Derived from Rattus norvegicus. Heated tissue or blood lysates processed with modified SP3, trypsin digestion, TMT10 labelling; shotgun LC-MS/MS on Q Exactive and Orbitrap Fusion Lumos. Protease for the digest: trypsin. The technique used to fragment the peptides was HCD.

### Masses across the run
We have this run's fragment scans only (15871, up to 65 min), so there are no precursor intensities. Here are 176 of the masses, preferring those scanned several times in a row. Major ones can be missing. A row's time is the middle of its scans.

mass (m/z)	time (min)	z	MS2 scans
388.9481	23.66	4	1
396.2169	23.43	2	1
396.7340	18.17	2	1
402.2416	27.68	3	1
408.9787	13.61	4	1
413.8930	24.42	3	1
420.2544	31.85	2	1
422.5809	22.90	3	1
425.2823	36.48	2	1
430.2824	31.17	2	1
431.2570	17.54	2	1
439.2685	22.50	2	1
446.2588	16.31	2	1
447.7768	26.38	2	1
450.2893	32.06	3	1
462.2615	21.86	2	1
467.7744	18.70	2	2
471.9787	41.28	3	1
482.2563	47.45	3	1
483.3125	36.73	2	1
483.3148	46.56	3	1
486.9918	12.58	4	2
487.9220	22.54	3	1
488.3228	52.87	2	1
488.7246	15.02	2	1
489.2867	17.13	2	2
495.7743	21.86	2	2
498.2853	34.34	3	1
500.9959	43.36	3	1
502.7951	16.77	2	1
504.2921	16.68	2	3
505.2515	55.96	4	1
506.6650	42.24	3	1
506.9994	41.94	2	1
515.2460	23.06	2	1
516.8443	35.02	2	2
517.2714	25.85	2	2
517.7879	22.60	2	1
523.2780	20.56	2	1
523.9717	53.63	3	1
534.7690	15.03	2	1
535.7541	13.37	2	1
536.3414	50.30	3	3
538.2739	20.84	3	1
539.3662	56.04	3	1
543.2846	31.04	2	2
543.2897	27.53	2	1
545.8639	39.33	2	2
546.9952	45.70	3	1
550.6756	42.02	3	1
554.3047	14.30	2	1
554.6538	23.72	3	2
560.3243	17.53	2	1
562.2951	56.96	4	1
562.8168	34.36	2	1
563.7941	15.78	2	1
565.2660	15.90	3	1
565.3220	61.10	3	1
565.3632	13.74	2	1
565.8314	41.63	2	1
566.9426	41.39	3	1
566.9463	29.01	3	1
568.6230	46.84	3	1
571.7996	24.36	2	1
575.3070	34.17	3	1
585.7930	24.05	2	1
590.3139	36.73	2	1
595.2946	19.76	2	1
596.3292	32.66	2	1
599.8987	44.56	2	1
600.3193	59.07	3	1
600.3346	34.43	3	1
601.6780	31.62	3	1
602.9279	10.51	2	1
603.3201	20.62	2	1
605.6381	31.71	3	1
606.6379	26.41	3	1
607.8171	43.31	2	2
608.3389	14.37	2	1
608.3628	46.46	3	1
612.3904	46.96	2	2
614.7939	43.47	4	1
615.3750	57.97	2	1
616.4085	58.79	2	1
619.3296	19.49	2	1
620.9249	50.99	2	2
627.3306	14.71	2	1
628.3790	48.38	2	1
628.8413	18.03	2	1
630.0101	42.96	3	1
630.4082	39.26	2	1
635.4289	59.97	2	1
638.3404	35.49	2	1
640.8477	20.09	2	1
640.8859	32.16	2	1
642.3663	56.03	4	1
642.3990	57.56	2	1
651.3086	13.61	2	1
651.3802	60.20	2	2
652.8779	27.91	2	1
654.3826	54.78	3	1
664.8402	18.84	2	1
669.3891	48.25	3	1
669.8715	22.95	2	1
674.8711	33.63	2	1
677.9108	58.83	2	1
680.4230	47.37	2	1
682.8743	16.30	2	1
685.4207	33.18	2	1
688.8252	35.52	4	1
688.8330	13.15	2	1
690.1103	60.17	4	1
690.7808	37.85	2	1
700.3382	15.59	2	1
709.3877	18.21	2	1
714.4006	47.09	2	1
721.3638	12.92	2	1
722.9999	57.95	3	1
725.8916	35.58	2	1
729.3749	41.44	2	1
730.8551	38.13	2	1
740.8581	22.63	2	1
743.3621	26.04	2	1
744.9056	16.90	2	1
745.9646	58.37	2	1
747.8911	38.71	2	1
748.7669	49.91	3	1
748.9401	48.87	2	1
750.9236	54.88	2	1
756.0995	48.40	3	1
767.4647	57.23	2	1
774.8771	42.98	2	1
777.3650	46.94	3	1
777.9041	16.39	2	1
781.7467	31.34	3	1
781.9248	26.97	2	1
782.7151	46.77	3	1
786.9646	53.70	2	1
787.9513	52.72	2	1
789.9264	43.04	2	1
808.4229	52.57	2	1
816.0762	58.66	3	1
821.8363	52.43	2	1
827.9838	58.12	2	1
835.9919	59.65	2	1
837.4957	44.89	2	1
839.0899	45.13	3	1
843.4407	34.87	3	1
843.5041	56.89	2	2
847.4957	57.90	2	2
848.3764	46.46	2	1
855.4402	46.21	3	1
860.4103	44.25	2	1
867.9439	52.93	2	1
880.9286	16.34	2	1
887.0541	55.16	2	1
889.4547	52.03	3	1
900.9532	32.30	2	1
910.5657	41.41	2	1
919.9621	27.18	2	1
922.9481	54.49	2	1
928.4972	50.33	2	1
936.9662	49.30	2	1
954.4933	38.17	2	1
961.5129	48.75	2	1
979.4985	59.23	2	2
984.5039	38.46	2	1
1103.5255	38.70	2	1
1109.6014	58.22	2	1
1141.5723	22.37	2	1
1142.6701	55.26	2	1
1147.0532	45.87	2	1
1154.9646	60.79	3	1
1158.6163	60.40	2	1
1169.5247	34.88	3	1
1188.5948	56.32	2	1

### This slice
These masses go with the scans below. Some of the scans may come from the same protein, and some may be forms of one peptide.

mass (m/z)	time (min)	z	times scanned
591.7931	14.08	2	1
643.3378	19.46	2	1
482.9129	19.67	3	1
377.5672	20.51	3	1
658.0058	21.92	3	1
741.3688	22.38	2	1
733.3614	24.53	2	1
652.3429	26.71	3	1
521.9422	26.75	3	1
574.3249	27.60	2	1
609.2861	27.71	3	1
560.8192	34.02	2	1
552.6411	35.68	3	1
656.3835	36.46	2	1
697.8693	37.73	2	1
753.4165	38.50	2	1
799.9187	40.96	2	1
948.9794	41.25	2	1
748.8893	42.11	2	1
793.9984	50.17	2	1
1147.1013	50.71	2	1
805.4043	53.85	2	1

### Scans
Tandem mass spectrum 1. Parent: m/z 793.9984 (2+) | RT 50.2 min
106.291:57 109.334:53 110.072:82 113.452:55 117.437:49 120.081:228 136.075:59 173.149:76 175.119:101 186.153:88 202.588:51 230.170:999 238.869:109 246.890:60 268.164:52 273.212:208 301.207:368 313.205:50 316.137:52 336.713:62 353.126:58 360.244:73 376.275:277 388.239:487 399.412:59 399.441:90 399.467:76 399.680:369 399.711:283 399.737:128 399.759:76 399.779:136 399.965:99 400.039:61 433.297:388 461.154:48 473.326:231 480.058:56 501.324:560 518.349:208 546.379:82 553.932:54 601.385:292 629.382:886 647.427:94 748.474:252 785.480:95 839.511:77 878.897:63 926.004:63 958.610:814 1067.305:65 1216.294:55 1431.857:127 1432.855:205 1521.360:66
ID: (+229.16)-ASLQPITTLGK(+229.16) - 0.99
Protein: Inactive tyrosine-protein kinase 7 (Ptk7, A0A8I6ALM9)
Annotated peaks:
106.291 57 n/a
109.334 53 n/a
110.072 82 n/a
113.452 55 n/a
117.437 49 n/a
120.081 228 n/a
136.075 59 n/a
173.149 76 n/a
175.119 101 n/a
186.153 88 n/a
202.588 51 n/a
230.170 999 tag ion
238.869 109 n/a
246.890 60 n/a
268.164 52 n/a
273.212 208 a1
301.207 368 b1
313.205 50 n/a
316.137 52 n/a
336.713 62 n/a
353.126 58 n/a
360.244 73 a2
376.275 277 y1
388.239 487 b2
399.412 59 n/a
399.441 90 n/a
399.467 76 n/a
399.680 369 n/a
399.711 283 n/a
399.737 128 n/a
399.759 76 n/a
399.779 136 n/a
399.965 99 n/a
400.039 61 n/a
433.297 388 y2
461.154 48 n/a
473.326 231 a3
480.058 56 n/a
501.324 560 b3
518.349 208 n/a
546.379 82 y3
553.932 54 n/a
601.385 292 a4
629.382 886 b4
647.427 94 y4
748.474 252 y5
785.480 95 precursor-NH3^2+
839.511 77 b6
878.897 63 n/a
926.004 63 n/a
958.610 814 y7
1067.305 65 n/a
1216.294 55 n/a
1431.857 127 n/a
1432.855 205 n/a
1521.360 66 n/a

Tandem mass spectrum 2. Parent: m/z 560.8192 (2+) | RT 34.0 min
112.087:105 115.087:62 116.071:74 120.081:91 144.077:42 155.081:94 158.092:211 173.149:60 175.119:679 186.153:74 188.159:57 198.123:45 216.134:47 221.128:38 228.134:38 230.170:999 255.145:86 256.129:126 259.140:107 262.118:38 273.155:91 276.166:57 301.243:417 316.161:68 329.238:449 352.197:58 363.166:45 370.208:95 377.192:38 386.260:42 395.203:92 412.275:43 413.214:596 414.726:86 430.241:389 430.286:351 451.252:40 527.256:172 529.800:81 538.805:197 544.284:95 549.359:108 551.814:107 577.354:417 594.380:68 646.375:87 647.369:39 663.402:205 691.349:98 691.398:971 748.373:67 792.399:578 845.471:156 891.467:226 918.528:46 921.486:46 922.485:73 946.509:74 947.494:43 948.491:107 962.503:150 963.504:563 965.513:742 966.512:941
ID: (+229.16)-VTFNPGTR - 0.99
Protein: T-cell surface glycoprotein CD4 (Cd4, P05540)
Annotated peaks:
112.087 105 R-NH3 immonium
115.087 62 n/a
116.071 74 n/a
120.081 91 F immonium
144.077 42 n/a
155.081 94 internal PG
158.092 211 y1-NH3
173.149 60 n/a
175.119 679 y1
186.153 74 n/a
188.159 57 n/a
198.123 45 n/a
216.134 47 n/a
221.128 38 n/a
228.134 38 n/a
230.170 999 tag ion
255.145 86 n/a
256.129 126 internal PGT
259.140 107 y2-NH3
262.118 38 internal FN
273.155 91 n/a
276.166 57 y2
301.243 417 a1
316.161 68 y3-NH3
329.238 449 b1
352.197 58 n/a
363.166 45 internal TFN
370.208 95 n/a
377.192 38 n/a
386.260 42 n/a
395.203 92 n/a
412.275 43 b2-H2O
413.214 596 y4-NH3
414.726 86 n/a
430.241 389 y4
430.286 351 b2
451.252 40 n/a
527.256 172 y5-NH3
529.800 81 n/a
538.805 197 n/a
544.284 95 y5
549.359 108 a3
551.814 107 precursor-H2O^2+
577.354 417 b3
594.380 68 n/a
646.375 87 n/a
647.369 39 n/a
663.402 205 a4
691.349 98 y6
691.398 971 b4
748.373 67 n/a
792.399 578 y7
845.471 156 b6
891.467 226 n/a
918.528 46 n/a
921.486 46 n/a
922.485 73 n/a
946.509 74 n/a
947.494 43 n/a
948.491 107 n/a
962.503 150 n/a
963.504 563 n/a
965.513 742 n/a
966.512 941 n/a

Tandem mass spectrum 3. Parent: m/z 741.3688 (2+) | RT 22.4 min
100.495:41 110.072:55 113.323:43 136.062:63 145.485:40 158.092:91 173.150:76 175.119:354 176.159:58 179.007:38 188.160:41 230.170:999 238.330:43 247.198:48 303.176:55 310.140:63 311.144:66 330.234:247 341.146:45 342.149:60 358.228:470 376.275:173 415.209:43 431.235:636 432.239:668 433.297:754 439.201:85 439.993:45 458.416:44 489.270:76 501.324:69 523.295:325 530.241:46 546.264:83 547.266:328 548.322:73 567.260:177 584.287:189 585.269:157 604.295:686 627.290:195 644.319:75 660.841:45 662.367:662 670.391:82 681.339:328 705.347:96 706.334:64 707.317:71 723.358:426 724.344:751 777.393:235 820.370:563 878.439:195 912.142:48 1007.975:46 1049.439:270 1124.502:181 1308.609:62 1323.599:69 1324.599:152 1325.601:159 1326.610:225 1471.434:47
ID: (+229.16)-QMDTN(+0.98)NDGK(+229.16) - 0.99
Protein: Hippocalcin-like protein 1 (Hpcal1, P62749) (or a close relative)
Annotated peaks:
100.495 41 n/a
110.072 55 n/a
113.323 43 n/a
136.062 63 n/a
145.485 40 n/a
158.092 91 n/a
173.150 76 n/a
175.119 354 n/a
176.159 58 n/a
179.007 38 n/a
188.160 41 n/a
230.170 999 tag ion
238.330 43 n/a
247.198 48 n/a
303.176 55 n/a
310.140 63 n/a
311.144 66 n/a
330.234 247 a1
341.146 45 n/a
342.149 60 n/a
358.228 470 b1
376.275 173 y1
415.209 43 n/a
431.235 636 n/a
432.239 668 n/a
433.297 754 y2
439.201 85 n/a
439.993 45 n/a
458.416 44 n/a
489.270 76 b2
501.324 69 n/a
523.295 325 n/a
530.241 46 n/a
546.264 83 n/a
547.266 328 n/a
548.322 73 y3
567.260 177 n/a
584.287 189 n/a
585.269 157 n/a
604.295 686 b3
627.290 195 n/a
644.319 75 n/a
660.841 45 n/a
662.367 662 y4
670.391 82 n/a
681.339 328 n/a
705.347 96 b4
706.334 64 n/a
707.317 71 n/a
723.358 426 n/a
724.344 751 n/a
777.393 235 y5
820.370 563 b5
878.439 195 y6
912.142 48 n/a
1007.975 46 n/a
1049.439 270 b7
1124.502 181 y8
1308.609 62 n/a
1323.599 69 n/a
1324.599 152 n/a
1325.601 159 n/a
1326.610 225 n/a
1471.434 47 n/a

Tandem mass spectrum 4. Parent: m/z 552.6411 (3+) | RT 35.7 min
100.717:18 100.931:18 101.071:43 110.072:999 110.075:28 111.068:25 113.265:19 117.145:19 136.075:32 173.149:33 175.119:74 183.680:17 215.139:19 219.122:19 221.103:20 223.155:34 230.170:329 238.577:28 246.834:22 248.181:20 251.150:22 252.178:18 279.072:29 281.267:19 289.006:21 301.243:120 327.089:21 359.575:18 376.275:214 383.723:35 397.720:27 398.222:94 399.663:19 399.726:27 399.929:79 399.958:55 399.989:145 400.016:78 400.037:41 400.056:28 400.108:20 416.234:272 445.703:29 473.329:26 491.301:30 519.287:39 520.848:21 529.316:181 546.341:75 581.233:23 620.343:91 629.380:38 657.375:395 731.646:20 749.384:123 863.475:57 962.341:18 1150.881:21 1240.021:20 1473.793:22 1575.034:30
ID: (+229.16)-ADIQHLEEDK(+229.16) - 0.99
Protein: Centrosomal protein of 55 kDa (Cep55, Q4V7C8)
Annotated peaks:
100.717 18 n/a
100.931 18 n/a
101.071 43 Q immonium
110.072 999 H immonium
110.075 28 n/a
111.068 25 n/a
113.265 19 n/a
117.145 19 n/a
136.075 32 n/a
173.149 33 n/a
175.119 74 n/a
183.680 17 n/a
215.139 19 n/a
219.122 19 n/a
221.103 20 n/a
223.155 34 internal HL-CO
230.170 329 tag ion
238.577 28 n/a
246.834 22 n/a
248.181 20 n/a
251.150 22 internal HL
252.178 18 n/a
279.072 29 n/a
281.267 19 n/a
289.006 21 n/a
301.243 120 n/a
327.089 21 n/a
359.575 18 n/a
376.275 214 y1
383.723 35 n/a
397.720 27 b5^2+
398.222 94 b2-H2O
399.663 19 n/a
399.726 27 n/a
399.929 79 n/a
399.958 55 n/a
399.989 145 n/a
400.016 78 n/a
400.037 41 n/a
400.056 28 n/a
400.108 20 n/a
416.234 272 b2
445.703 29 n/a
473.329 26 n/a
491.301 30 y2
519.287 39 n/a
520.848 21 n/a
529.316 181 b3
546.341 75 n/a
581.233 23 n/a
620.343 91 y3
629.380 38 a4
657.375 395 b4
731.646 20 n/a
749.384 123 y4
863.475 57 n/a
962.341 18 n/a
1150.881 21 n/a
1240.021 20 n/a
1473.793 22 n/a
1575.034 30 n/a

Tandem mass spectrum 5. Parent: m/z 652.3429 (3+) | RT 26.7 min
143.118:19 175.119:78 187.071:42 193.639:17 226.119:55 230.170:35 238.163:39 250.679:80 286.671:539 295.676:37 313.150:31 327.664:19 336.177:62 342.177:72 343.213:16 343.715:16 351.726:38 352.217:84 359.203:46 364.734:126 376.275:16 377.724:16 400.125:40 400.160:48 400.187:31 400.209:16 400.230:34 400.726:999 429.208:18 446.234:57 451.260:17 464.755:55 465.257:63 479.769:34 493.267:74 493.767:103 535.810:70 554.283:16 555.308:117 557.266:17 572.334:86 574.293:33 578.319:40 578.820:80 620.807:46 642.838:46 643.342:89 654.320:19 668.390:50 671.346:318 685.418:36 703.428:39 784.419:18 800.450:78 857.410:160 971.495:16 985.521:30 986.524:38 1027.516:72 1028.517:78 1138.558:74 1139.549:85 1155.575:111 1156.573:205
ID: (+229.16)-RADLN(+0.98)QGIGEPQSPSR - 0.99
Protein: EF-hand domain-containing protein D2 (Efhd2, Q4FZY0)
Annotated peaks:
143.118 19 n/a
175.119 78 y1
187.071 42 internal AD
193.639 17 b1^2+
226.119 55 internal PQ
230.170 35 tag ion
238.163 39 n/a
250.679 80 n/a
286.671 539 b3^2+
295.676 37 n/a
313.150 31 internal PQS
327.664 19 y6-NH3^2+
336.177 62 y6^2+
342.177 72 y3-NH3
343.213 16 b4^2+
343.715 16 n/a
351.726 38 n/a
352.217 84 n/a
359.203 46 y3
364.734 126 n/a
376.275 16 n/a
377.724 16 n/a
400.125 40 n/a
400.160 48 n/a
400.187 31 n/a
400.209 16 n/a
400.230 34 n/a
400.726 999 b5^2+
429.208 18 y8^2+
446.234 57 y4
451.260 17 n/a
464.755 55 b6^2+
465.257 63 b6^2+ iso1
479.769 34 n/a
493.267 74 b7^2+
493.767 103 n/a
535.810 70 n/a
554.283 16 n/a
555.308 117 b3-NH3
557.266 17 y5-NH3
572.334 86 b3
574.293 33 y5
578.319 40 b9^2+
578.820 80 n/a
620.807 46 n/a
642.838 46 b10^2+
643.342 89 n/a
654.320 19 y6-NH3
668.390 50 b4-NH3
671.346 318 y6
685.418 36 b4
703.428 39 n/a
784.419 18 n/a
800.450 78 b5
857.410 160 y8
971.495 16 n/a
985.521 30 b7
986.524 38 n/a
1027.516 72 y10
1028.517 78 y10 iso1
1138.558 74 n/a
1139.549 85 n/a
1155.575 111 y11
1156.573 205 n/a

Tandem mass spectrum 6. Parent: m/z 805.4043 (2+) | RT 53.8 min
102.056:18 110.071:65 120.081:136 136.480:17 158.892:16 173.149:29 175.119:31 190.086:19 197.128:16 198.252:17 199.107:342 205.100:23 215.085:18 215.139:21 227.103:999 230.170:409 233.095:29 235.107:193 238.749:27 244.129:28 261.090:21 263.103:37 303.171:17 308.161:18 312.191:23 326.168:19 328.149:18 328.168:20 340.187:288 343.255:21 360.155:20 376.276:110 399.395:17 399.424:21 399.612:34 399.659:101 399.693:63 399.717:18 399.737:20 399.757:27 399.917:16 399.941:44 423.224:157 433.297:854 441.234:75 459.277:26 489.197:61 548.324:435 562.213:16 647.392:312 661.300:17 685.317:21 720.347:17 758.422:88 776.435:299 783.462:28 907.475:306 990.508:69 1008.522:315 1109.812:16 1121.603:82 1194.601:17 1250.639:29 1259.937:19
ID: DFPELTMEVDGK(+229.16) - 0.99
Protein: V-type proton ATPase catalytic subunit A (Atp6v1a, A0A1W2Q641)
Annotated peaks:
102.056 18 E immonium
110.071 65 n/a
120.081 136 F immonium
136.480 17 n/a
158.892 16 n/a
173.149 29 n/a
175.119 31 n/a
190.086 19 n/a
197.128 16 internal LT-H2O
198.252 17 n/a
199.107 342 internal PE-CO
205.100 23 internal TM-CO
215.085 18 internal TM-H2O
215.139 21 internal LT
227.103 999 internal PE
230.170 409 tag ion
233.095 29 internal TM
235.107 193 a2
238.749 27 n/a
244.129 28 n/a
261.090 21 internal ME
263.103 37 b2
303.171 17 n/a
308.161 18 n/a
312.191 23 n/a
326.168 19 n/a
328.149 18 n/a
328.168 20 n/a
340.187 288 internal PEL
343.255 21 n/a
360.155 20 b3
376.276 110 y1
399.395 17 n/a
399.424 21 n/a
399.612 34 n/a
399.659 101 n/a
399.693 63 n/a
399.717 18 n/a
399.737 20 n/a
399.757 27 n/a
399.917 16 n/a
399.941 44 n/a
423.224 157 n/a
433.297 854 y2
441.234 75 internal PELT
459.277 26 n/a
489.197 61 b4
548.324 435 y3
562.213 16 n/a
647.392 312 y4
661.300 17 n/a
685.317 21 b6-H2O
720.347 17 n/a
758.422 88 y5-H2O
776.435 299 y5
783.462 28 n/a
907.475 306 y6
990.508 69 y7-H2O
1008.522 315 y7
1109.812 16 n/a
1121.603 82 y8
1194.601 17 n/a
1250.639 29 y9
1259.937 19 n/a

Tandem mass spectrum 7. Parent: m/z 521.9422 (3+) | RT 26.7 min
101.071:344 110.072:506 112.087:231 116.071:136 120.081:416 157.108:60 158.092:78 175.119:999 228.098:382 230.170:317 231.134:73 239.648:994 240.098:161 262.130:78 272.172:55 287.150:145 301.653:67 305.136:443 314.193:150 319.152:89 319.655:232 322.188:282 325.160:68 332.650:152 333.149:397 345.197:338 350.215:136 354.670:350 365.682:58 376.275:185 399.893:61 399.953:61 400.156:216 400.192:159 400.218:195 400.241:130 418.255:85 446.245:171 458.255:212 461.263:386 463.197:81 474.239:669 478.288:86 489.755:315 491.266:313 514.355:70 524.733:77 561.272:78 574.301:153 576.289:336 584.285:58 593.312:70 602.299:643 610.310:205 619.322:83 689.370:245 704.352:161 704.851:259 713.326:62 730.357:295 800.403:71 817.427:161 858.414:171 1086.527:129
ID: (+229.16)-DEQQQLDFRR - 0.99
Protein: Inactive tyrosine-protein kinase 7 (Ptk7, A0A8I6ALM9)
Annotated peaks:
101.071 344 Q immonium
110.072 506 n/a
112.087 231 R-NH3 immonium
116.071 136 n/a
120.081 416 F immonium
157.108 60 y1-H2O
158.092 78 y1-NH3
175.119 999 y1
228.098 382 n/a
230.170 317 tag ion
231.134 73 y3-NH3^2+
239.648 994 y3^2+
240.098 161 n/a
262.130 78 n/a
272.172 55 n/a
287.150 145 n/a
301.653 67 n/a
305.136 443 n/a
314.193 150 y2-NH3
319.152 89 n/a
319.655 232 n/a
322.188 282 n/a
325.160 68 n/a
332.650 152 n/a
333.149 397 n/a
345.197 338 b1
350.215 136 n/a
354.670 350 n/a
365.682 58 n/a
376.275 185 n/a
399.893 61 n/a
399.953 61 n/a
400.156 216 n/a
400.192 159 n/a
400.218 195 n/a
400.241 130 n/a
418.255 85 n/a
446.245 171 a2
458.255 212 n/a
461.263 386 y3-NH3
463.197 81 n/a
474.239 669 b2
478.288 86 y3
489.755 315 n/a
491.266 313 n/a
514.355 70 n/a
524.733 77 n/a
561.272 78 n/a
574.301 153 a3
576.289 336 y4-NH3
584.285 58 b3-H2O
593.312 70 y4
602.299 643 b3
610.310 205 y9^2+
619.322 83 n/a
689.370 245 y5-NH3
704.352 161 n/a
704.851 259 n/a
713.326 62 b4-NH3
730.357 295 b4
800.403 71 n/a
817.427 161 y6-NH3
858.414 171 b5
1086.527 129 b7

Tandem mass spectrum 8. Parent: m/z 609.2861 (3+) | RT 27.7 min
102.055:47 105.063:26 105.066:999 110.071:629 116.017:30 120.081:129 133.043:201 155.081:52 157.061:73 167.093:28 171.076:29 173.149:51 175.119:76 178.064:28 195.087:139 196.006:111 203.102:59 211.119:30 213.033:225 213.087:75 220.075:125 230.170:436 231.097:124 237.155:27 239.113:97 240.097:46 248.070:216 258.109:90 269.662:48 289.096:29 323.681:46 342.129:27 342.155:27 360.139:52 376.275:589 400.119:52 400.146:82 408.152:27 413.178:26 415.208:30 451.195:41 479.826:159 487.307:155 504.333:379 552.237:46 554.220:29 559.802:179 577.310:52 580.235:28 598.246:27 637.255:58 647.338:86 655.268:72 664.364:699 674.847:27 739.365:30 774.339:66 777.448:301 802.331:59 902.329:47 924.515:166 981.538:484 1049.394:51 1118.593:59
ID: SC(+57.02)TEETHGFIC(+57.02)QK(+229.16) - 0.99
Protein: C-type mannose receptor 2 (Mrc2, Q4TU93)
Annotated peaks:
102.055 47 E immonium
105.063 26 n/a
105.066 999 n/a
110.071 629 H immonium
116.017 30 n/a
120.081 129 F immonium
133.043 201 C(cam) immonium
155.081 52 n/a
157.061 73 n/a
167.093 28 internal HG-CO
171.076 29 n/a
173.149 51 n/a
175.119 76 n/a
178.064 28 n/a
195.087 139 internal HG
196.006 111 n/a
203.102 59 internal TE-CO
211.119 30 internal TH-CO
213.033 225 n/a
213.087 75 internal TE-H2O
220.075 125 a2
230.170 436 tag ion
231.097 124 internal TE
237.155 27 n/a
239.113 97 internal TH
240.097 46 n/a
248.070 216 b2
258.109 90 n/a
269.662 48 n/a
289.096 29 internal C(+57.02)Q
323.681 46 n/a
342.129 27 internal TEE-H2O
342.155 27 internal HGF
360.139 52 internal TEE
376.275 589 y1
400.119 52 n/a
400.146 82 n/a
408.152 27 n/a
413.178 26 n/a
415.208 30 n/a
451.195 41 n/a
479.826 159 n/a
487.307 155 y2-NH3
504.333 379 y2
552.237 46 n/a
554.220 29 n/a
559.802 179 y7^2+
577.310 52 n/a
580.235 28 n/a
598.246 27 n/a
637.255 58 n/a
647.338 86 y3-NH3
655.268 72 n/a
664.364 699 y3
674.847 27 y9^2+
739.365 30 y10^2+
774.339 66 n/a
777.448 301 y4
802.331 59 n/a
902.329 47 b8
924.515 166 y5
981.538 484 y6
1049.394 51 b9
1118.593 59 y7

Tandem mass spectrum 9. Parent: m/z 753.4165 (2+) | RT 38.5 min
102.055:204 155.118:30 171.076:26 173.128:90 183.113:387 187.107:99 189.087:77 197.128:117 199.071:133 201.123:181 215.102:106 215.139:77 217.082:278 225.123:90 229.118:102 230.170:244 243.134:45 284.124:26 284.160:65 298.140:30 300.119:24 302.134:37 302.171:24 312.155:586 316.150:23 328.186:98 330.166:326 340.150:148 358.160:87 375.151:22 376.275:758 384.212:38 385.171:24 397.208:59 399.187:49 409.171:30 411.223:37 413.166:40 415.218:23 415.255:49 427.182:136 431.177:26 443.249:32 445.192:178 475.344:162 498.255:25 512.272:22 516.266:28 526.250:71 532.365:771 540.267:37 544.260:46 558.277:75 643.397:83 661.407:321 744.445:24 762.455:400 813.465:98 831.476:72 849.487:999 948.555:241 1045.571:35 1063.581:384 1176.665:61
ID: LSEIDVSTEGVK(+229.16) - 0.99
Protein: EF-hand domain-containing protein D2 (Efhd2, Q4FZY0)
Annotated peaks:
102.055 204 E immonium
155.118 30 n/a
171.076 26 internal ST-H2O
173.128 90 a2
183.113 387 b2-H2O
187.107 99 internal VS
189.087 77 internal ST
197.128 117 n/a
199.071 133 internal SE-H2O
201.123 181 b2
215.102 106 internal DV
215.139 77 internal EI-CO
217.082 278 internal SE
225.123 90 internal EI-H2O
229.118 102 internal ID
230.170 244 tag ion
243.134 45 internal EI
284.124 26 internal DVS-H2O
284.160 65 n/a
298.140 30 n/a
300.119 24 n/a
302.134 37 internal DVS
302.171 24 a3
312.155 586 b3-H2O
316.150 23 n/a
328.186 98 internal IDV
330.166 326 b3
340.150 148 internal EID-H2O
358.160 87 internal EID
375.151 22 internal STEG
376.275 758 y1
384.212 38 n/a
385.171 24 n/a
397.208 59 n/a
399.187 49 n/a
409.171 30 n/a
411.223 37 n/a
413.166 40 n/a
415.218 23 internal IDVS
415.255 49 a4
427.182 136 n/a
431.177 26 n/a
443.249 32 b4
445.192 178 internal SEID
475.344 162 y2
498.255 25 n/a
512.272 22 n/a
516.266 28 n/a
526.250 71 n/a
532.365 771 y3
540.267 37 b5-H2O
544.260 46 n/a
558.277 75 b5
643.397 83 y4-H2O
661.407 321 y4
744.445 24 y5-H2O
762.455 400 y5
813.465 98 n/a
831.476 72 y6-H2O
849.487 999 y6
948.555 241 y7
1045.571 35 y8-H2O
1063.581 384 y8
1176.665 61 y9

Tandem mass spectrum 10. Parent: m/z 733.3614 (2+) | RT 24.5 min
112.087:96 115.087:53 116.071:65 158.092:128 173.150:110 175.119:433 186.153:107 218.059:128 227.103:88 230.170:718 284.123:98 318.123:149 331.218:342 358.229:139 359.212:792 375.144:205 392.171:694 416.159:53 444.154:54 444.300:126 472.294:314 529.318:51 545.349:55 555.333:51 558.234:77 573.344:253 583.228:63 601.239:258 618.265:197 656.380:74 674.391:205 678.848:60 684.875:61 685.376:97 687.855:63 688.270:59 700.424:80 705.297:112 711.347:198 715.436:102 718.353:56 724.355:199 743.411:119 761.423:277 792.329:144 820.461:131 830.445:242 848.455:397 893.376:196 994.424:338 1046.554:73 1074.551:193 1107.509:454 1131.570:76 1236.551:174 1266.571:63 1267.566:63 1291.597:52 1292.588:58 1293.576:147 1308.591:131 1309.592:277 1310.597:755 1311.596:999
ID: (+229.16)-ELTTSSPEGC(+57.02)R - 0.99
Protein: Interferon regulatory factor 4 (Irf4, D3ZEX6)
Annotated peaks:
112.087 96 R-NH3 immonium
115.087 53 n/a
116.071 65 n/a
158.092 128 y1-NH3
173.150 110 n/a
175.119 433 y1
186.153 107 n/a
218.059 128 internal GC(+57.02)
227.103 88 internal PE
230.170 718 tag ion
284.123 98 internal PEG
318.123 149 y2-NH3
331.218 342 a1
358.229 139 n/a
359.212 792 b1
375.144 205 y3-NH3
392.171 694 y3
416.159 53 n/a
444.154 54 internal PEGC(+57.02)
444.300 126 a2
472.294 314 b2
529.318 51 n/a
545.349 55 a3
555.333 51 b3-H2O
558.234 77 n/a
573.344 253 b3
583.228 63 n/a
601.239 258 y5-NH3
618.265 197 y5
656.380 74 b4-H2O
674.391 205 b4
678.848 60 n/a
684.875 61 n/a
685.376 97 n/a
687.855 63 n/a
688.270 59 y6-NH3
700.424 80 n/a
705.297 112 y6
711.347 198 n/a
715.436 102 n/a
718.353 56 n/a
724.355 199 precursor-H2O^2+
743.411 119 b5-H2O
761.423 277 b5
792.329 144 y7
820.461 131 a6
830.445 242 b6-H2O
848.455 397 b6
893.376 196 y8
994.424 338 y9
1046.554 73 a8
1074.551 193 b8
1107.509 454 y10
1131.570 76 b9
1236.551 174 n/a
1266.571 63 n/a
1267.566 63 n/a
1291.597 52 b10
1292.588 58 n/a
1293.576 147 n/a
1308.591 131 n/a
1309.592 277 n/a
1310.597 755 n/a
1311.596 999 n/a

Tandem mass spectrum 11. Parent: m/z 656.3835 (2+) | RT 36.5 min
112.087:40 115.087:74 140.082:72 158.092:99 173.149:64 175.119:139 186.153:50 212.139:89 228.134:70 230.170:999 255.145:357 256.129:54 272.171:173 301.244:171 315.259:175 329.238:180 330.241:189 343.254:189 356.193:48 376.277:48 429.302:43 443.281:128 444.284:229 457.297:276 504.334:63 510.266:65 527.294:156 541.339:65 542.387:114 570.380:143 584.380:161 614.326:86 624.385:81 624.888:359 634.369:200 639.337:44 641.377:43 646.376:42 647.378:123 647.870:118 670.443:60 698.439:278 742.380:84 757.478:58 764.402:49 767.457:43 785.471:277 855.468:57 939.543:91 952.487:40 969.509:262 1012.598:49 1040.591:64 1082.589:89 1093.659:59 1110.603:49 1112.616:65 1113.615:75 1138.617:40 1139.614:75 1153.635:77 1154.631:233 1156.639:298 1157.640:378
ID: (+229.16)-LNLQSPGTPR - 0.99
Protein: DIS3-like exonuclease 2 (Dis3l2, A0A0G2K6W6)
Annotated peaks:
112.087 40 R-NH3 immonium
115.087 74 n/a
140.082 72 n/a
158.092 99 y1-NH3
173.149 64 n/a
175.119 139 y1
186.153 50 n/a
212.139 89 n/a
228.134 70 internal NL
230.170 999 tag ion
255.145 357 y2-NH3
256.129 54 internal PGT
272.171 173 y2
301.244 171 n/a
315.259 175 a1
329.238 180 n/a
330.241 189 n/a
343.254 189 b1
356.193 48 y3-NH3
376.277 48 n/a
429.302 43 a2
443.281 128 n/a
444.284 229 n/a
457.297 276 b2
504.334 63 n/a
510.266 65 y5-NH3
527.294 156 y5
541.339 65 n/a
542.387 114 a3
570.380 143 b3
584.380 161 n/a
614.326 86 y6
624.385 81 n/a
624.888 359 n/a
634.369 200 n/a
639.337 44 n/a
641.377 43 n/a
646.376 42 n/a
647.378 123 precursor-H2O^2+
647.870 118 precursor-NH3^2+
670.443 60 a4
698.439 278 b4
742.380 84 y7
757.478 58 a5
764.402 49 n/a
767.457 43 b5-H2O
785.471 277 b5
855.468 57 y8
939.543 91 b7
952.487 40 y9-NH3
969.509 262 y9
1012.598 49 a8
1040.591 64 b8
1082.589 89 n/a
1093.659 59 n/a
1110.603 49 n/a
1112.616 65 n/a
1113.615 75 n/a
1138.617 40 n/a
1139.614 75 n/a
1153.635 77 n/a
1154.631 233 n/a
1156.639 298 n/a
1157.640 378 n/a

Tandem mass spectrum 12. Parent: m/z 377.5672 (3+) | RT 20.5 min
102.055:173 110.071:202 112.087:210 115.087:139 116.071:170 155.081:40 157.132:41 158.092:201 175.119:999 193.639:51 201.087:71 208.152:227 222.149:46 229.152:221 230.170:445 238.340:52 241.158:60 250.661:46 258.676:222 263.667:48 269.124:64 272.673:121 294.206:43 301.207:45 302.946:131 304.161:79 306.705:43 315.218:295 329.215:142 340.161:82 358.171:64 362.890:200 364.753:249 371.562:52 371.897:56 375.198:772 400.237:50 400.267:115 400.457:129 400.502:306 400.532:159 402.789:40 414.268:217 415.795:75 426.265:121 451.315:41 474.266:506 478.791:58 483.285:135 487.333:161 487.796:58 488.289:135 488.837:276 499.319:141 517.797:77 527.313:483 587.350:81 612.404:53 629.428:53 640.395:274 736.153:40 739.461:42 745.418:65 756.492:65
ID: (+229.16)-RGTLVAER - 0.99
Protein: Coronin (Coro1b, G3V940)
Annotated peaks:
102.055 173 E immonium
110.071 202 n/a
112.087 210 R-NH3 immonium
115.087 139 n/a
116.071 170 n/a
155.081 40 n/a
157.132 41 n/a
158.092 201 y1-NH3
175.119 999 y1
193.639 51 b1^2+
201.087 71 internal AE
208.152 227 n/a
222.149 46 b2^2+
229.152 221 n/a
230.170 445 tag ion
238.340 52 n/a
241.158 60 n/a
250.661 46 n/a
258.676 222 n/a
263.667 48 b3-H2O^2+
269.124 64 n/a
272.673 121 b3^2+
294.206 43 n/a
301.207 45 n/a
302.946 131 n/a
304.161 79 y2
306.705 43 n/a
315.218 295 n/a
329.215 142 b4^2+
340.161 82 n/a
358.171 64 y3-NH3
362.890 200 n/a
364.753 249 n/a
371.562 52 precursor-H2O^3+
371.897 56 precursor-H2O^3+ iso1
375.198 772 y3
400.237 50 n/a
400.267 115 n/a
400.457 129 n/a
400.502 306 n/a
400.532 159 n/a
402.789 40 n/a
414.268 217 b6^2+
415.795 75 n/a
426.265 121 b2-NH3
451.315 41 n/a
474.266 506 y4
478.791 58 b7^2+
483.285 135 n/a
487.333 161 n/a
487.796 58 n/a
488.289 135 n/a
488.837 276 n/a
499.319 141 n/a
517.797 77 n/a
527.313 483 b3-NH3
587.350 81 y5
612.404 53 n/a
629.428 53 n/a
640.395 274 b4-NH3
736.153 40 n/a
739.461 42 b5-NH3
745.418 65 y7
756.492 65 b5

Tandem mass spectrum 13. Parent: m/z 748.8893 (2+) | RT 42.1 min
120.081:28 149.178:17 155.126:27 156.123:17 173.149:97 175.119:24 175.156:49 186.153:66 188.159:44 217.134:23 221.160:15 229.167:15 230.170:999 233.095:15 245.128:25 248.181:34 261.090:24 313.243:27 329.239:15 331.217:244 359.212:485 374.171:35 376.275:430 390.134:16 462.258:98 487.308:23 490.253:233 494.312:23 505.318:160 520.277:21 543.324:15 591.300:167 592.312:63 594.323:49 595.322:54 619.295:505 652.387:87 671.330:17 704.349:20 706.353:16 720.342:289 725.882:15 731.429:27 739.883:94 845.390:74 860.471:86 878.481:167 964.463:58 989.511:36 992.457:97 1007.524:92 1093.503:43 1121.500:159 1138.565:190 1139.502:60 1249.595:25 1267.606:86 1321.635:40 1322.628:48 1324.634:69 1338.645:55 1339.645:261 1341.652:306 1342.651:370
ID: (+229.16)-EMEEPFEK(+229.16) - 0.99
Protein: Adenylosuccinate lyase (Adsl, A6HSY1)
Annotated peaks:
120.081 28 F immonium
149.178 17 n/a
155.126 27 n/a
156.123 17 n/a
173.149 97 n/a
175.119 24 n/a
175.156 49 n/a
186.153 66 n/a
188.159 44 n/a
217.134 23 internal PF-CO
221.160 15 n/a
229.167 15 n/a
230.170 999 tag ion
233.095 15 internal ME-CO
245.128 25 internal PF
248.181 34 n/a
261.090 24 internal ME
313.243 27 n/a
329.239 15 n/a
331.217 244 a1
359.212 485 b1
374.171 35 internal EPF
376.275 430 y1
390.134 16 internal MEE
462.258 98 a2
487.308 23 y2-H2O
490.253 233 b2
494.312 23 n/a
505.318 160 y2
520.277 21 n/a
543.324 15 n/a
591.300 167 a3
592.312 63 n/a
594.323 49 n/a
595.322 54 n/a
619.295 505 b3
652.387 87 y3
671.330 17 n/a
704.349 20 n/a
706.353 16 n/a
720.342 289 n/a
725.882 15 n/a
731.429 27 y4-H2O
739.883 94 precursor-H2O^2+
845.390 74 b5
860.471 86 y5-H2O
878.481 167 y5
964.463 58 a6
989.511 36 y6-H2O
992.457 97 b6
1007.524 92 y6
1093.503 43 a7
1121.500 159 b7
1138.565 190 y7
1139.502 60 n/a
1249.595 25 n/a
1267.606 86 n/a
1321.635 40 n/a
1322.628 48 n/a
1324.634 69 n/a
1338.645 55 n/a
1339.645 261 n/a
1341.652 306 n/a
1342.651 370 n/a

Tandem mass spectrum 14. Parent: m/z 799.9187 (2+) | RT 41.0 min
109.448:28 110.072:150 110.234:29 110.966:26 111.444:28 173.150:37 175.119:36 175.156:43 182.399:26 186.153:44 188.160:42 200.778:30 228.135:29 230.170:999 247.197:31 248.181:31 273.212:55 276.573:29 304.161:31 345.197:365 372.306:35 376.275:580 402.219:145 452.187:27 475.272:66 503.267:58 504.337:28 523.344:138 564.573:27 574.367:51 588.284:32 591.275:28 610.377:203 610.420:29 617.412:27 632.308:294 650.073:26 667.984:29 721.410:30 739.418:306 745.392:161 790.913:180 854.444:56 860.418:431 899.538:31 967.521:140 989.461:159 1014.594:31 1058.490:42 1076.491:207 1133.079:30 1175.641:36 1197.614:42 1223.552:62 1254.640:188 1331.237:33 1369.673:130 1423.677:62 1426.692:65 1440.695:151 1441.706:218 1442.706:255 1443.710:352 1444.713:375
ID: (+229.16)-DGTELDESFK(+229.16) - 0.99
Protein: Ataxin 7 (Atxn7, A0A8I6G445)
Annotated peaks:
109.448 28 n/a
110.072 150 n/a
110.234 29 n/a
110.966 26 n/a
111.444 28 n/a
173.150 37 n/a
175.119 36 n/a
175.156 43 n/a
182.399 26 n/a
186.153 44 n/a
188.160 42 n/a
200.778 30 n/a
228.135 29 n/a
230.170 999 tag ion
247.197 31 n/a
248.181 31 n/a
273.212 55 n/a
276.573 29 n/a
304.161 31 n/a
345.197 365 b1
372.306 35 n/a
376.275 580 y1
402.219 145 b2
452.187 27 n/a
475.272 66 a3
503.267 58 b3
504.337 28 n/a
523.344 138 y2
564.573 27 n/a
574.367 51 n/a
588.284 32 n/a
591.275 28 n/a
610.377 203 y3
610.420 29 n/a
617.412 27 n/a
632.308 294 b4
650.073 26 n/a
667.984 29 n/a
721.410 30 y4-H2O
739.418 306 y4
745.392 161 b5
790.913 180 precursor-H2O^2+
854.444 56 y5
860.418 431 b6
899.538 31 n/a
967.521 140 y6
989.461 159 b7
1014.594 31 n/a
1058.490 42 b8-H2O
1076.491 207 b8
1133.079 30 n/a
1175.641 36 n/a
1197.614 42 y8
1223.552 62 b9
1254.640 188 y9
1331.237 33 n/a
1369.673 130 n/a
1423.677 62 n/a
1426.692 65 n/a
1440.695 151 n/a
1441.706 218 n/a
1442.706 255 n/a
1443.710 352 n/a
1444.713 375 n/a

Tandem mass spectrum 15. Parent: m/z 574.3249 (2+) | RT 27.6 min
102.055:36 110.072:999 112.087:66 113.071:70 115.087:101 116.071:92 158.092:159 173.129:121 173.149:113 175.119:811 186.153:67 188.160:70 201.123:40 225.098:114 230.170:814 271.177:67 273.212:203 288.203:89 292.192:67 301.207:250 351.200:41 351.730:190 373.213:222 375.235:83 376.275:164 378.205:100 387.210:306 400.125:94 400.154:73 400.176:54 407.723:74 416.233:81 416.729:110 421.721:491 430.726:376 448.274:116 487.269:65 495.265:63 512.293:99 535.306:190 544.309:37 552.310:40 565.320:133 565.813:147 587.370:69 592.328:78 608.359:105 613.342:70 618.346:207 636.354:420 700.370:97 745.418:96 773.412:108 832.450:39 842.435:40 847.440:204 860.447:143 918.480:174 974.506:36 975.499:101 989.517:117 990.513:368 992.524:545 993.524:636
ID: (+229.16)-AFSTHSLR - 0.99
Protein: T-cell surface glycoprotein CD4 (Cd4, P05540)
Annotated peaks:
102.055 36 n/a
110.072 999 H immonium
112.087 66 R-NH3 immonium
113.071 70 n/a
115.087 101 n/a
116.071 92 n/a
158.092 159 y1-NH3
173.129 121 internal SL-CO
173.149 113 n/a
175.119 811 y1
186.153 67 n/a
188.160 70 n/a
201.123 40 internal SL
225.098 114 internal HS
230.170 814 tag ion
271.177 67 y2-NH3
273.212 203 a1
288.203 89 y2
292.192 67 n/a
301.207 250 b1
351.200 41 n/a
351.730 190 n/a
373.213 222 n/a
375.235 83 y3
376.275 164 n/a
378.205 100 b5-H2O^2+
387.210 306 b5^2+
400.125 94 n/a
400.154 73 n/a
400.176 54 n/a
407.723 74 n/a
416.233 81 n/a
416.729 110 n/a
421.721 491 b6-H2O^2+
430.726 376 b6^2+
448.274 116 b2
487.269 65 b7^2+
495.265 63 y4-NH3
512.293 99 y4
535.306 190 b3
544.309 37 n/a
552.310 40 n/a
565.320 133 precursor-H2O^2+
565.813 147 precursor-NH3^2+
587.370 69 n/a
592.328 78 n/a
608.359 105 a4
613.342 70 y5
618.346 207 b4-H2O
636.354 420 b4
700.370 97 y6
745.418 96 a5
773.412 108 b5
832.450 39 a6
842.435 40 b6-H2O
847.440 204 y7
860.447 143 b6
918.480 174 n/a
974.506 36 n/a
975.499 101 n/a
989.517 117 n/a
990.513 368 n/a
992.524 545 n/a
993.524 636 n/a

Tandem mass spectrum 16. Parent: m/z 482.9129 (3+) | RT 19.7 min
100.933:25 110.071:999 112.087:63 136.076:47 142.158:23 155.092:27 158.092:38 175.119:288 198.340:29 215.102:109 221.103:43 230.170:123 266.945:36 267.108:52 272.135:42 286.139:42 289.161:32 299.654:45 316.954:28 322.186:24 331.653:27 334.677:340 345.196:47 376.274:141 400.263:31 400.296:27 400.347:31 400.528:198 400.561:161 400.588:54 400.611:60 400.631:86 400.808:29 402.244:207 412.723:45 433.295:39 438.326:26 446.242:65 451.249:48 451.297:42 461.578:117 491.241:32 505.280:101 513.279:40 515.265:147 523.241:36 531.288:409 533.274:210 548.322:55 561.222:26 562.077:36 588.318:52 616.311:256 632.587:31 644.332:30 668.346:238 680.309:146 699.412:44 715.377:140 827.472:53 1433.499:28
ID: (+229.16)-DTSM(+15.99)VHELNR - 0.99
Protein: a variant or close relative of Protein transport protein Sec61 subunit alpha isoform 1 (Sec61a1, P61621)
Annotated peaks:
100.933 25 n/a
110.071 999 H immonium
112.087 63 R-NH3 immonium
136.076 47 n/a
142.158 23 n/a
155.092 27 n/a
158.092 38 y1-NH3
175.119 288 y1
198.340 29 n/a
215.102 109 n/a
221.103 43 n/a
230.170 123 tag ion
266.945 36 n/a
267.108 52 internal HE
272.135 42 y2-NH3
286.139 42 n/a
289.161 32 y2
299.654 45 n/a
316.954 28 n/a
322.186 24 n/a
331.653 27 n/a
334.677 340 y5^2+
345.196 47 b1
376.274 141 n/a
400.263 31 n/a
400.296 27 n/a
400.347 31 n/a
400.528 198 n/a
400.561 161 n/a
400.588 54 n/a
400.611 60 n/a
400.631 86 n/a
400.808 29 n/a
402.244 207 y3
412.723 45 n/a
433.295 39 n/a
438.326 26 n/a
446.242 65 b2
451.249 48 n/a
451.297 42 n/a
461.578 117 precursor-CH4SO^3+
491.241 32 n/a
505.280 101 a3
513.279 40 y4-H2O
515.265 147 b3-H2O
523.241 36 b7^2+
531.288 409 y4
533.274 210 b3
548.322 55 n/a
561.222 26 n/a
562.077 36 n/a
588.318 52 n/a
616.311 256 b4-CH4SO
632.587 31 n/a
644.332 30 n/a
668.346 238 y5
680.309 146 b4
699.412 44 n/a
715.377 140 b5-CH4SO
827.472 53 n/a
1433.499 28 n/a

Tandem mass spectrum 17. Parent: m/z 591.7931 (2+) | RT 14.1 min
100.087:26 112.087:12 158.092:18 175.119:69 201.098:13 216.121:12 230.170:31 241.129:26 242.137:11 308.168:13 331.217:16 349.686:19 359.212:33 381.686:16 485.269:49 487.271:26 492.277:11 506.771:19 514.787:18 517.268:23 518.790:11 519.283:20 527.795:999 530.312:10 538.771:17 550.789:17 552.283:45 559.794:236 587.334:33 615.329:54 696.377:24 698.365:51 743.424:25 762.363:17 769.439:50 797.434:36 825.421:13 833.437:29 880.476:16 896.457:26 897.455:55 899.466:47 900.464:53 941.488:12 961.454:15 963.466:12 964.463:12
ID: (+229.16)-EQQM(+15.99)VM(+15.99)R - 0.90
Protein: Protein transport protein Sec61 subunit alpha isoform 1 (Sec61a1, P61621)
Annotated peaks:
100.087 26 n/a
112.087 12 R-NH3 immonium
158.092 18 y1-NH3
175.119 69 y1
201.098 13 n/a
216.121 12 n/a
230.170 31 tag ion
241.129 26 n/a
242.137 11 n/a
308.168 13 n/a
331.217 16 a1
349.686 19 n/a
359.212 33 b1
381.686 16 n/a
485.269 49 n/a
487.271 26 b2
492.277 11 n/a
506.771 19 n/a
514.787 18 n/a
517.268 23 n/a
518.790 11 n/a
519.283 20 n/a
527.795 999 n/a
530.312 10 n/a
538.771 17 n/a
550.789 17 n/a
552.283 45 n/a
559.794 236 precursor-CH4SO^2+
587.334 33 a3
615.329 54 b3
696.377 24 n/a
698.365 51 b4-CH4SO
743.424 25 n/a
762.363 17 b4
769.439 50 n/a
797.434 36 b5-CH4SO
825.421 13 n/a
833.437 29 n/a
880.476 16 n/a
896.457 26 n/a
897.455 55 n/a
899.466 47 n/a
900.464 53 n/a
941.488 12 n/a
961.454 15 n/a
963.466 12 n/a
964.463 12 n/a

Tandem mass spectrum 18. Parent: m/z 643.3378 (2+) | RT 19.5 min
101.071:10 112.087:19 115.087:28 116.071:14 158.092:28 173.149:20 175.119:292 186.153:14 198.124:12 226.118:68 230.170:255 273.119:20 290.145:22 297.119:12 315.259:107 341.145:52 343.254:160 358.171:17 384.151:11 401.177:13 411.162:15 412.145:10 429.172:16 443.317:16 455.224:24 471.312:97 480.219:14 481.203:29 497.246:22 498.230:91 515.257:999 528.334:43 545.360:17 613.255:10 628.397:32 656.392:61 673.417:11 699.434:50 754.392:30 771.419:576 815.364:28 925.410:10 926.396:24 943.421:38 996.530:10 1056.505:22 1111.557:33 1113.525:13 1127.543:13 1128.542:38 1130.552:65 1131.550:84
ID: (+229.16)-IQGQDPQDR - 0.99
Protein: C-type mannose receptor 2 (Mrc2, Q4TU93)
Annotated peaks:
101.071 10 Q immonium
112.087 19 R-NH3 immonium
115.087 28 n/a
116.071 14 n/a
158.092 28 y1-NH3
173.149 20 n/a
175.119 292 y1
186.153 14 n/a
198.124 12 internal PQ-CO
226.118 68 internal PQ
230.170 255 tag ion
273.119 20 y2-NH3
290.145 22 y2
297.119 12 n/a
315.259 107 a1
341.145 52 internal QDP
343.254 160 b1
358.171 17 n/a
384.151 11 n/a
401.177 13 y3-NH3
411.162 15 n/a
412.145 10 n/a
429.172 16 internal QGQD
443.317 16 a2
455.224 24 n/a
471.312 97 b2
480.219 14 n/a
481.203 29 n/a
497.246 22 y4-H2O
498.230 91 y4-NH3
515.257 999 y4
528.334 43 b3
545.360 17 n/a
613.255 10 y5-NH3
628.397 32 a4
656.392 61 b4
673.417 11 n/a
699.434 50 n/a
754.392 30 b5-NH3
771.419 576 b5
815.364 28 y7
925.410 10 y8-H2O
926.396 24 y8-NH3
943.421 38 y8
996.530 10 b7
1056.505 22 n/a
1111.557 33 b8
1113.525 13 n/a
1127.543 13 n/a
1128.542 38 n/a
1130.552 65 n/a
1131.550 84 n/a

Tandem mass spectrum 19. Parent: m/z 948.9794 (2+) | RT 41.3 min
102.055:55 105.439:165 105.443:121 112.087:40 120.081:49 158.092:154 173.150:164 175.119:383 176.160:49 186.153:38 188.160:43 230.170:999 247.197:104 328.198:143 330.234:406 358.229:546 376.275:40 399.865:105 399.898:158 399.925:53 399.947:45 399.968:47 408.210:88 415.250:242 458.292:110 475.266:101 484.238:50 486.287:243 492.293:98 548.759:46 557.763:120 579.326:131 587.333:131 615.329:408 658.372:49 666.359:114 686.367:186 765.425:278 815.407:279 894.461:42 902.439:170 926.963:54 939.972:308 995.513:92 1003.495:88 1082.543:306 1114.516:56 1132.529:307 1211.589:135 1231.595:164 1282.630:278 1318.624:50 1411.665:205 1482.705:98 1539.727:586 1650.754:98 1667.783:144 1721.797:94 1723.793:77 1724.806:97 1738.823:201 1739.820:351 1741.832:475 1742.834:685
ID: (+229.16)-QGAEAESTEVSSFGLR - 0.99
Protein: protein-tyrosine-phosphatase (Ptpn22, A0ABK0LXN3)
Annotated peaks:
102.055 55 E immonium
105.439 165 n/a
105.443 121 n/a
112.087 40 R-NH3 immonium
120.081 49 F immonium
158.092 154 y1-NH3
173.150 164 n/a
175.119 383 y1
176.160 49 n/a
186.153 38 n/a
188.160 43 n/a
230.170 999 tag ion
247.197 104 n/a
328.198 143 y3-NH3
330.234 406 a1
358.229 546 b1
376.275 40 n/a
399.865 105 n/a
399.898 158 n/a
399.925 53 n/a
399.947 45 n/a
399.968 47 n/a
408.210 88 n/a
415.250 242 b2
458.292 110 a3
475.266 101 y4-NH3
484.238 50 n/a
486.287 243 b3
492.293 98 y4
548.759 46 n/a
557.763 120 n/a
579.326 131 y5
587.333 131 a4
615.329 408 b4
658.372 49 a5
666.359 114 y6
686.367 186 b5
765.425 278 y7
815.407 279 b6
894.461 42 y8
902.439 170 b7
926.963 54 n/a
939.972 308 precursor-H2O^2+
995.513 92 y9
1003.495 88 b8
1082.543 306 y10
1114.516 56 b9-H2O
1132.529 307 b9
1211.589 135 y11
1231.595 164 b10
1282.630 278 y12
1318.624 50 b11
1411.665 205 y13
1482.705 98 y14
1539.727 586 y15
1650.754 98 n/a
1667.783 144 n/a
1721.797 94 n/a
1723.793 77 n/a
1724.806 97 n/a
1738.823 201 n/a
1739.820 351 n/a
1741.832 475 n/a
1742.834 685 n/a

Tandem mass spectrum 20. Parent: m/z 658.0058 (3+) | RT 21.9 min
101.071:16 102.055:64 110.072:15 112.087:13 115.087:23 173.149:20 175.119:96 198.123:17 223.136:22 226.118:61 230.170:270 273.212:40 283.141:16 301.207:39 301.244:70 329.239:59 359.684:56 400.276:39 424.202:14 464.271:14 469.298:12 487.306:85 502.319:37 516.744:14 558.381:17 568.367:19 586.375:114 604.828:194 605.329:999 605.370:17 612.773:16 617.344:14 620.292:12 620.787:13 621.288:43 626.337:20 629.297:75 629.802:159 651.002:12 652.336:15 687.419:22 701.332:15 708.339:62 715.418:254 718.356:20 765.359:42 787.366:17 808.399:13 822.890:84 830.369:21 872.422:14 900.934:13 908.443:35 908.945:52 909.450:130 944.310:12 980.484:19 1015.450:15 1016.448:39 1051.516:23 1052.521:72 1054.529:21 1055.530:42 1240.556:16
ID: (+229.16)-VASVEPQGQEGSENRR - 0.99
Protein: Myomegalin (Pde4dip, Q9WUJ3)
Annotated peaks:
101.071 16 Q immonium
102.055 64 E immonium
110.072 15 n/a
112.087 13 R-NH3 immonium
115.087 23 n/a
173.149 20 n/a
175.119 96 y1
198.123 17 n/a
223.136 22 y3^2+
226.118 61 n/a
230.170 270 tag ion
273.212 40 n/a
283.141 16 internal PQG
301.207 39 n/a
301.244 70 a1
329.239 59 b1
359.684 56 y6^2+
400.276 39 b2
424.202 14 y7^2+
464.271 14 n/a
469.298 12 b3-H2O
487.306 85 b3
502.319 37 n/a
516.744 14 y9^2+
558.381 17 a4
568.367 19 b4-H2O
586.375 114 b4
604.828 194 n/a
605.329 999 n/a
605.370 17 n/a
612.773 16 n/a
617.344 14 n/a
620.292 12 y11-H2O^2+
620.787 13 y11-NH3^2+
621.288 43 n/a
626.337 20 n/a
629.297 75 y11^2+
629.802 159 n/a
651.002 12 n/a
652.336 15 precursor-NH3^3+
687.419 22 a5
701.332 15 y6-NH3
708.339 62 n/a
715.418 254 b5
718.356 20 y6
765.359 42 n/a
787.366 17 n/a
808.399 13 n/a
822.890 84 n/a
830.369 21 y7-NH3
872.422 14 n/a
900.934 13 n/a
908.443 35 n/a
908.945 52 n/a
909.450 130 n/a
944.310 12 n/a
980.484 19 n/a
1015.450 15 y9-NH3
1016.448 39 n/a
1051.516 23 n/a
1052.521 72 n/a
1054.529 21 n/a
1055.530 42 n/a
1240.556 16 y11-NH3

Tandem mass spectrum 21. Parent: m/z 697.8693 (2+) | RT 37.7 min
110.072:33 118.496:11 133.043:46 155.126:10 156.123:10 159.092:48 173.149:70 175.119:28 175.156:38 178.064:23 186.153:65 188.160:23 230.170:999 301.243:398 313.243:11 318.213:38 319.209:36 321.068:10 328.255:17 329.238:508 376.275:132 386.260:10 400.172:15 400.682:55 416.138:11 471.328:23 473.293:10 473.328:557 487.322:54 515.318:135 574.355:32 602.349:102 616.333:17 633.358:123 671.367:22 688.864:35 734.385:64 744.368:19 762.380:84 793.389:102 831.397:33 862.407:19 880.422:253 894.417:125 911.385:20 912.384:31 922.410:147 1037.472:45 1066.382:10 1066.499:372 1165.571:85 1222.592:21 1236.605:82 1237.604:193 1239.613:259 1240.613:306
ID: (+229.16)-VWSC(+57.02)C(+57.02)PK(+229.16) - 0.99
Protein: C-type lectin domain family 4, member A1 (Clec4a1, Q5YIR9)
Annotated peaks:
110.072 33 n/a
118.496 11 n/a
133.043 46 C(cam) immonium
155.126 10 n/a
156.123 10 n/a
159.092 48 W immonium
173.149 70 n/a
175.119 28 n/a
175.156 38 n/a
178.064 23 n/a
186.153 65 n/a
188.160 23 n/a
230.170 999 tag ion
301.243 398 a1
313.243 11 n/a
318.213 38 n/a
319.209 36 n/a
321.068 10 internal C(+57.02)C(+57.02)
328.255 17 n/a
329.238 508 b1
376.275 132 y1
386.260 10 n/a
400.172 15 n/a
400.682 55 n/a
416.138 11 n/a
471.328 23 n/a
473.293 10 n/a
473.328 557 y2
487.322 54 a2
515.318 135 b2
574.355 32 a3
602.349 102 b3
616.333 17 y3-NH3
633.358 123 y3
671.367 22 n/a
688.864 35 precursor-H2O^2+
734.385 64 a4
744.368 19 b4-H2O
762.380 84 b4
793.389 102 y4
831.397 33 n/a
862.407 19 y5-H2O
880.422 253 y5
894.417 125 a5
911.385 20 n/a
912.384 31 n/a
922.410 147 b5
1037.472 45 n/a
1066.382 10 n/a
1066.499 372 y6
1165.571 85 n/a
1222.592 21 n/a
1236.605 82 n/a
1237.604 193 n/a
1239.613 259 n/a
1240.613 306 n/a

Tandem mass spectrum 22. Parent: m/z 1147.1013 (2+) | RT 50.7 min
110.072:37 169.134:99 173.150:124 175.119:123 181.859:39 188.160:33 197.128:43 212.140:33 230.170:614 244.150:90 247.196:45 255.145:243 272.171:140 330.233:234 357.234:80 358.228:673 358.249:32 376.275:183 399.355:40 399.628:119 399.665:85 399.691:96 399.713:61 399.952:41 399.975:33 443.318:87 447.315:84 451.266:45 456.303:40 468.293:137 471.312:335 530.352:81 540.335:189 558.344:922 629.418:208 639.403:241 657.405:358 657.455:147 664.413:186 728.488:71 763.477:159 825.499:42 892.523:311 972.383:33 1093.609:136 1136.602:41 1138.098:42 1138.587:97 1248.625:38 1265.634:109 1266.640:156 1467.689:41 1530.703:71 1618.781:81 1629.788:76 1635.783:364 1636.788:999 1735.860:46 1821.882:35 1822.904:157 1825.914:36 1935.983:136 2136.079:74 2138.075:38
ID: (+229.16)-QLSVPASDEEDEVPVPVPR via the M+1 peak - 0.99
Protein: ATP-binding cassette sub-family F member 1 (Abcf1, Q6MG08)
Annotated peaks:
110.072 37 n/a
169.134 99 internal VP-CO
173.150 124 n/a
175.119 123 y1
181.859 39 n/a
188.160 33 n/a
197.128 43 internal VP
212.140 33 n/a
230.170 614 tag ion
244.150 90 n/a
247.196 45 n/a
255.145 243 y2-NH3
272.171 140 y2
330.233 234 a1
357.234 80 n/a
358.228 673 b1
358.249 32 n/a
376.275 183 n/a
399.355 40 n/a
399.628 119 n/a
399.665 85 n/a
399.691 96 n/a
399.713 61 n/a
399.952 41 n/a
399.975 33 n/a
443.318 87 a2
447.315 84 n/a
451.266 45 y4-NH3
456.303 40 n/a
468.293 137 y4
471.312 335 b2
530.352 81 a3
540.335 189 b3-H2O
558.344 922 b3
629.418 208 a4
639.403 241 b4-H2O
657.405 358 b4
657.455 147 n/a
664.413 186 y6
728.488 71 n/a
763.477 159 y7
825.499 42 b6
892.523 311 y8
972.383 33 n/a
1093.609 136 n/a
1136.602 41 y10
1138.098 42 n/a
1138.587 97 b9-H2O
1248.625 38 n/a
1265.634 109 y11
1266.640 156 y11 iso1
1467.689 41 y13
1530.703 71 n/a
1618.781 81 n/a
1629.788 76 n/a
1635.783 364 y15
1636.788 999 y15 iso1
1735.860 46 n/a
1821.882 35 y17
1822.904 157 n/a
1825.914 36 n/a
1935.983 136 n/a
2136.079 74 n/a
2138.075 38 n/a

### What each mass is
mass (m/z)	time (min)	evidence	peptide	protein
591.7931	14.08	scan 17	(+229.16)-EQQM(+15.99)VM(+15.99)R	Sec61a1
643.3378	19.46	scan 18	(+229.16)-IQGQDPQDR	Mrc2
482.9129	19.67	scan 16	(+229.16)-DTSM(+15.99)VHELNR	a variant or close relative of Sec61a1
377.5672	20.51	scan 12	(+229.16)-RGTLVAER	Coro1b
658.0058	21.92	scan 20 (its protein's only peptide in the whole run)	(+229.16)-VASVEPQGQEGSENRR	Pde4dip (rests on one peptide)
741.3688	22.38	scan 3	(+229.16)-QMDTN(+0.98)NDGK(+229.16)	Hpcal1 (or a close relative)
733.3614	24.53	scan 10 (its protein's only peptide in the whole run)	(+229.16)-ELTTSSPEGC(+57.02)R	Irf4 (rests on one peptide)
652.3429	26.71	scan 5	(+229.16)-RADLN(+0.98)QGIGEPQSPSR	Efhd2
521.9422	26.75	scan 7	(+229.16)-DEQQQLDFRR	Ptk7
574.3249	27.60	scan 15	(+229.16)-AFSTHSLR	Cd4
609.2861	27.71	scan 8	SC(+57.02)TEETHGFIC(+57.02)QK(+229.16)	Mrc2
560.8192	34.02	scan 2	(+229.16)-VTFNPGTR	Cd4
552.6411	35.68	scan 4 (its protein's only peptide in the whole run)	(+229.16)-ADIQHLEEDK(+229.16)	Cep55 (rests on one peptide)
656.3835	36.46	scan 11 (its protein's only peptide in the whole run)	(+229.16)-LNLQSPGTPR	Dis3l2 (rests on one peptide)
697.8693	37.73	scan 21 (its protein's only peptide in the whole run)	(+229.16)-VWSC(+57.02)C(+57.02)PK(+229.16)	Clec4a1 (rests on one peptide)
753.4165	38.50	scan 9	LSEIDVSTEGVK(+229.16)	Efhd2
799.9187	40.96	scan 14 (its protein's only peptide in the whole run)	(+229.16)-DGTELDESFK(+229.16)	Atxn7 (rests on one peptide)
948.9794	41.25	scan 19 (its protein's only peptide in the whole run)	(+229.16)-QGAEAESTEVSSFGLR	Ptpn22 (rests on one peptide)
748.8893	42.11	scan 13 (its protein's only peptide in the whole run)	(+229.16)-EMEEPFEK(+229.16)	Adsl (rests on one peptide)
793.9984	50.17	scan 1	(+229.16)-ASLQPITTLGK(+229.16)	Ptk7
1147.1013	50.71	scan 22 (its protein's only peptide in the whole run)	(+229.16)-QLSVPASDEEDEVPVPVPR via the M+1 peak	Abcf1 (rests on one peptide)
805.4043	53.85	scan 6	DFPELTMEVDGK(+229.16)	Atp6v1a

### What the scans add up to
- Scans 1 and 7: 2 peptides of Inactive tyrosine-protein kinase 7 (Ptk7, A0A8I6ALM9). These scans cover residues 803-813 and 845-854 of its 1079 residues.
- Scans 2 and 15: 2 peptides of T-cell surface glycoprotein CD4 (Cd4, P05540). These scans cover residues 127-134 and 171-178 of its 457 residues.
- Scans 5 and 9: 2 peptides of EF-hand domain-containing protein D2 (Efhd2, Q4FZY0). These scans cover residues 61-76 and 176-187 of its 239 residues.
- Scans 8 and 18: 2 peptides of C-type mannose receptor 2 (Mrc2, Q4TU93). These scans cover residues 985-993 and 1096-1108 of its 1480 residues.
- Scans 16 and 17: 2 peptides of Protein transport protein Sec61 subunit alpha isoform 1 (Sec61a1, P61621) or of its close relatives.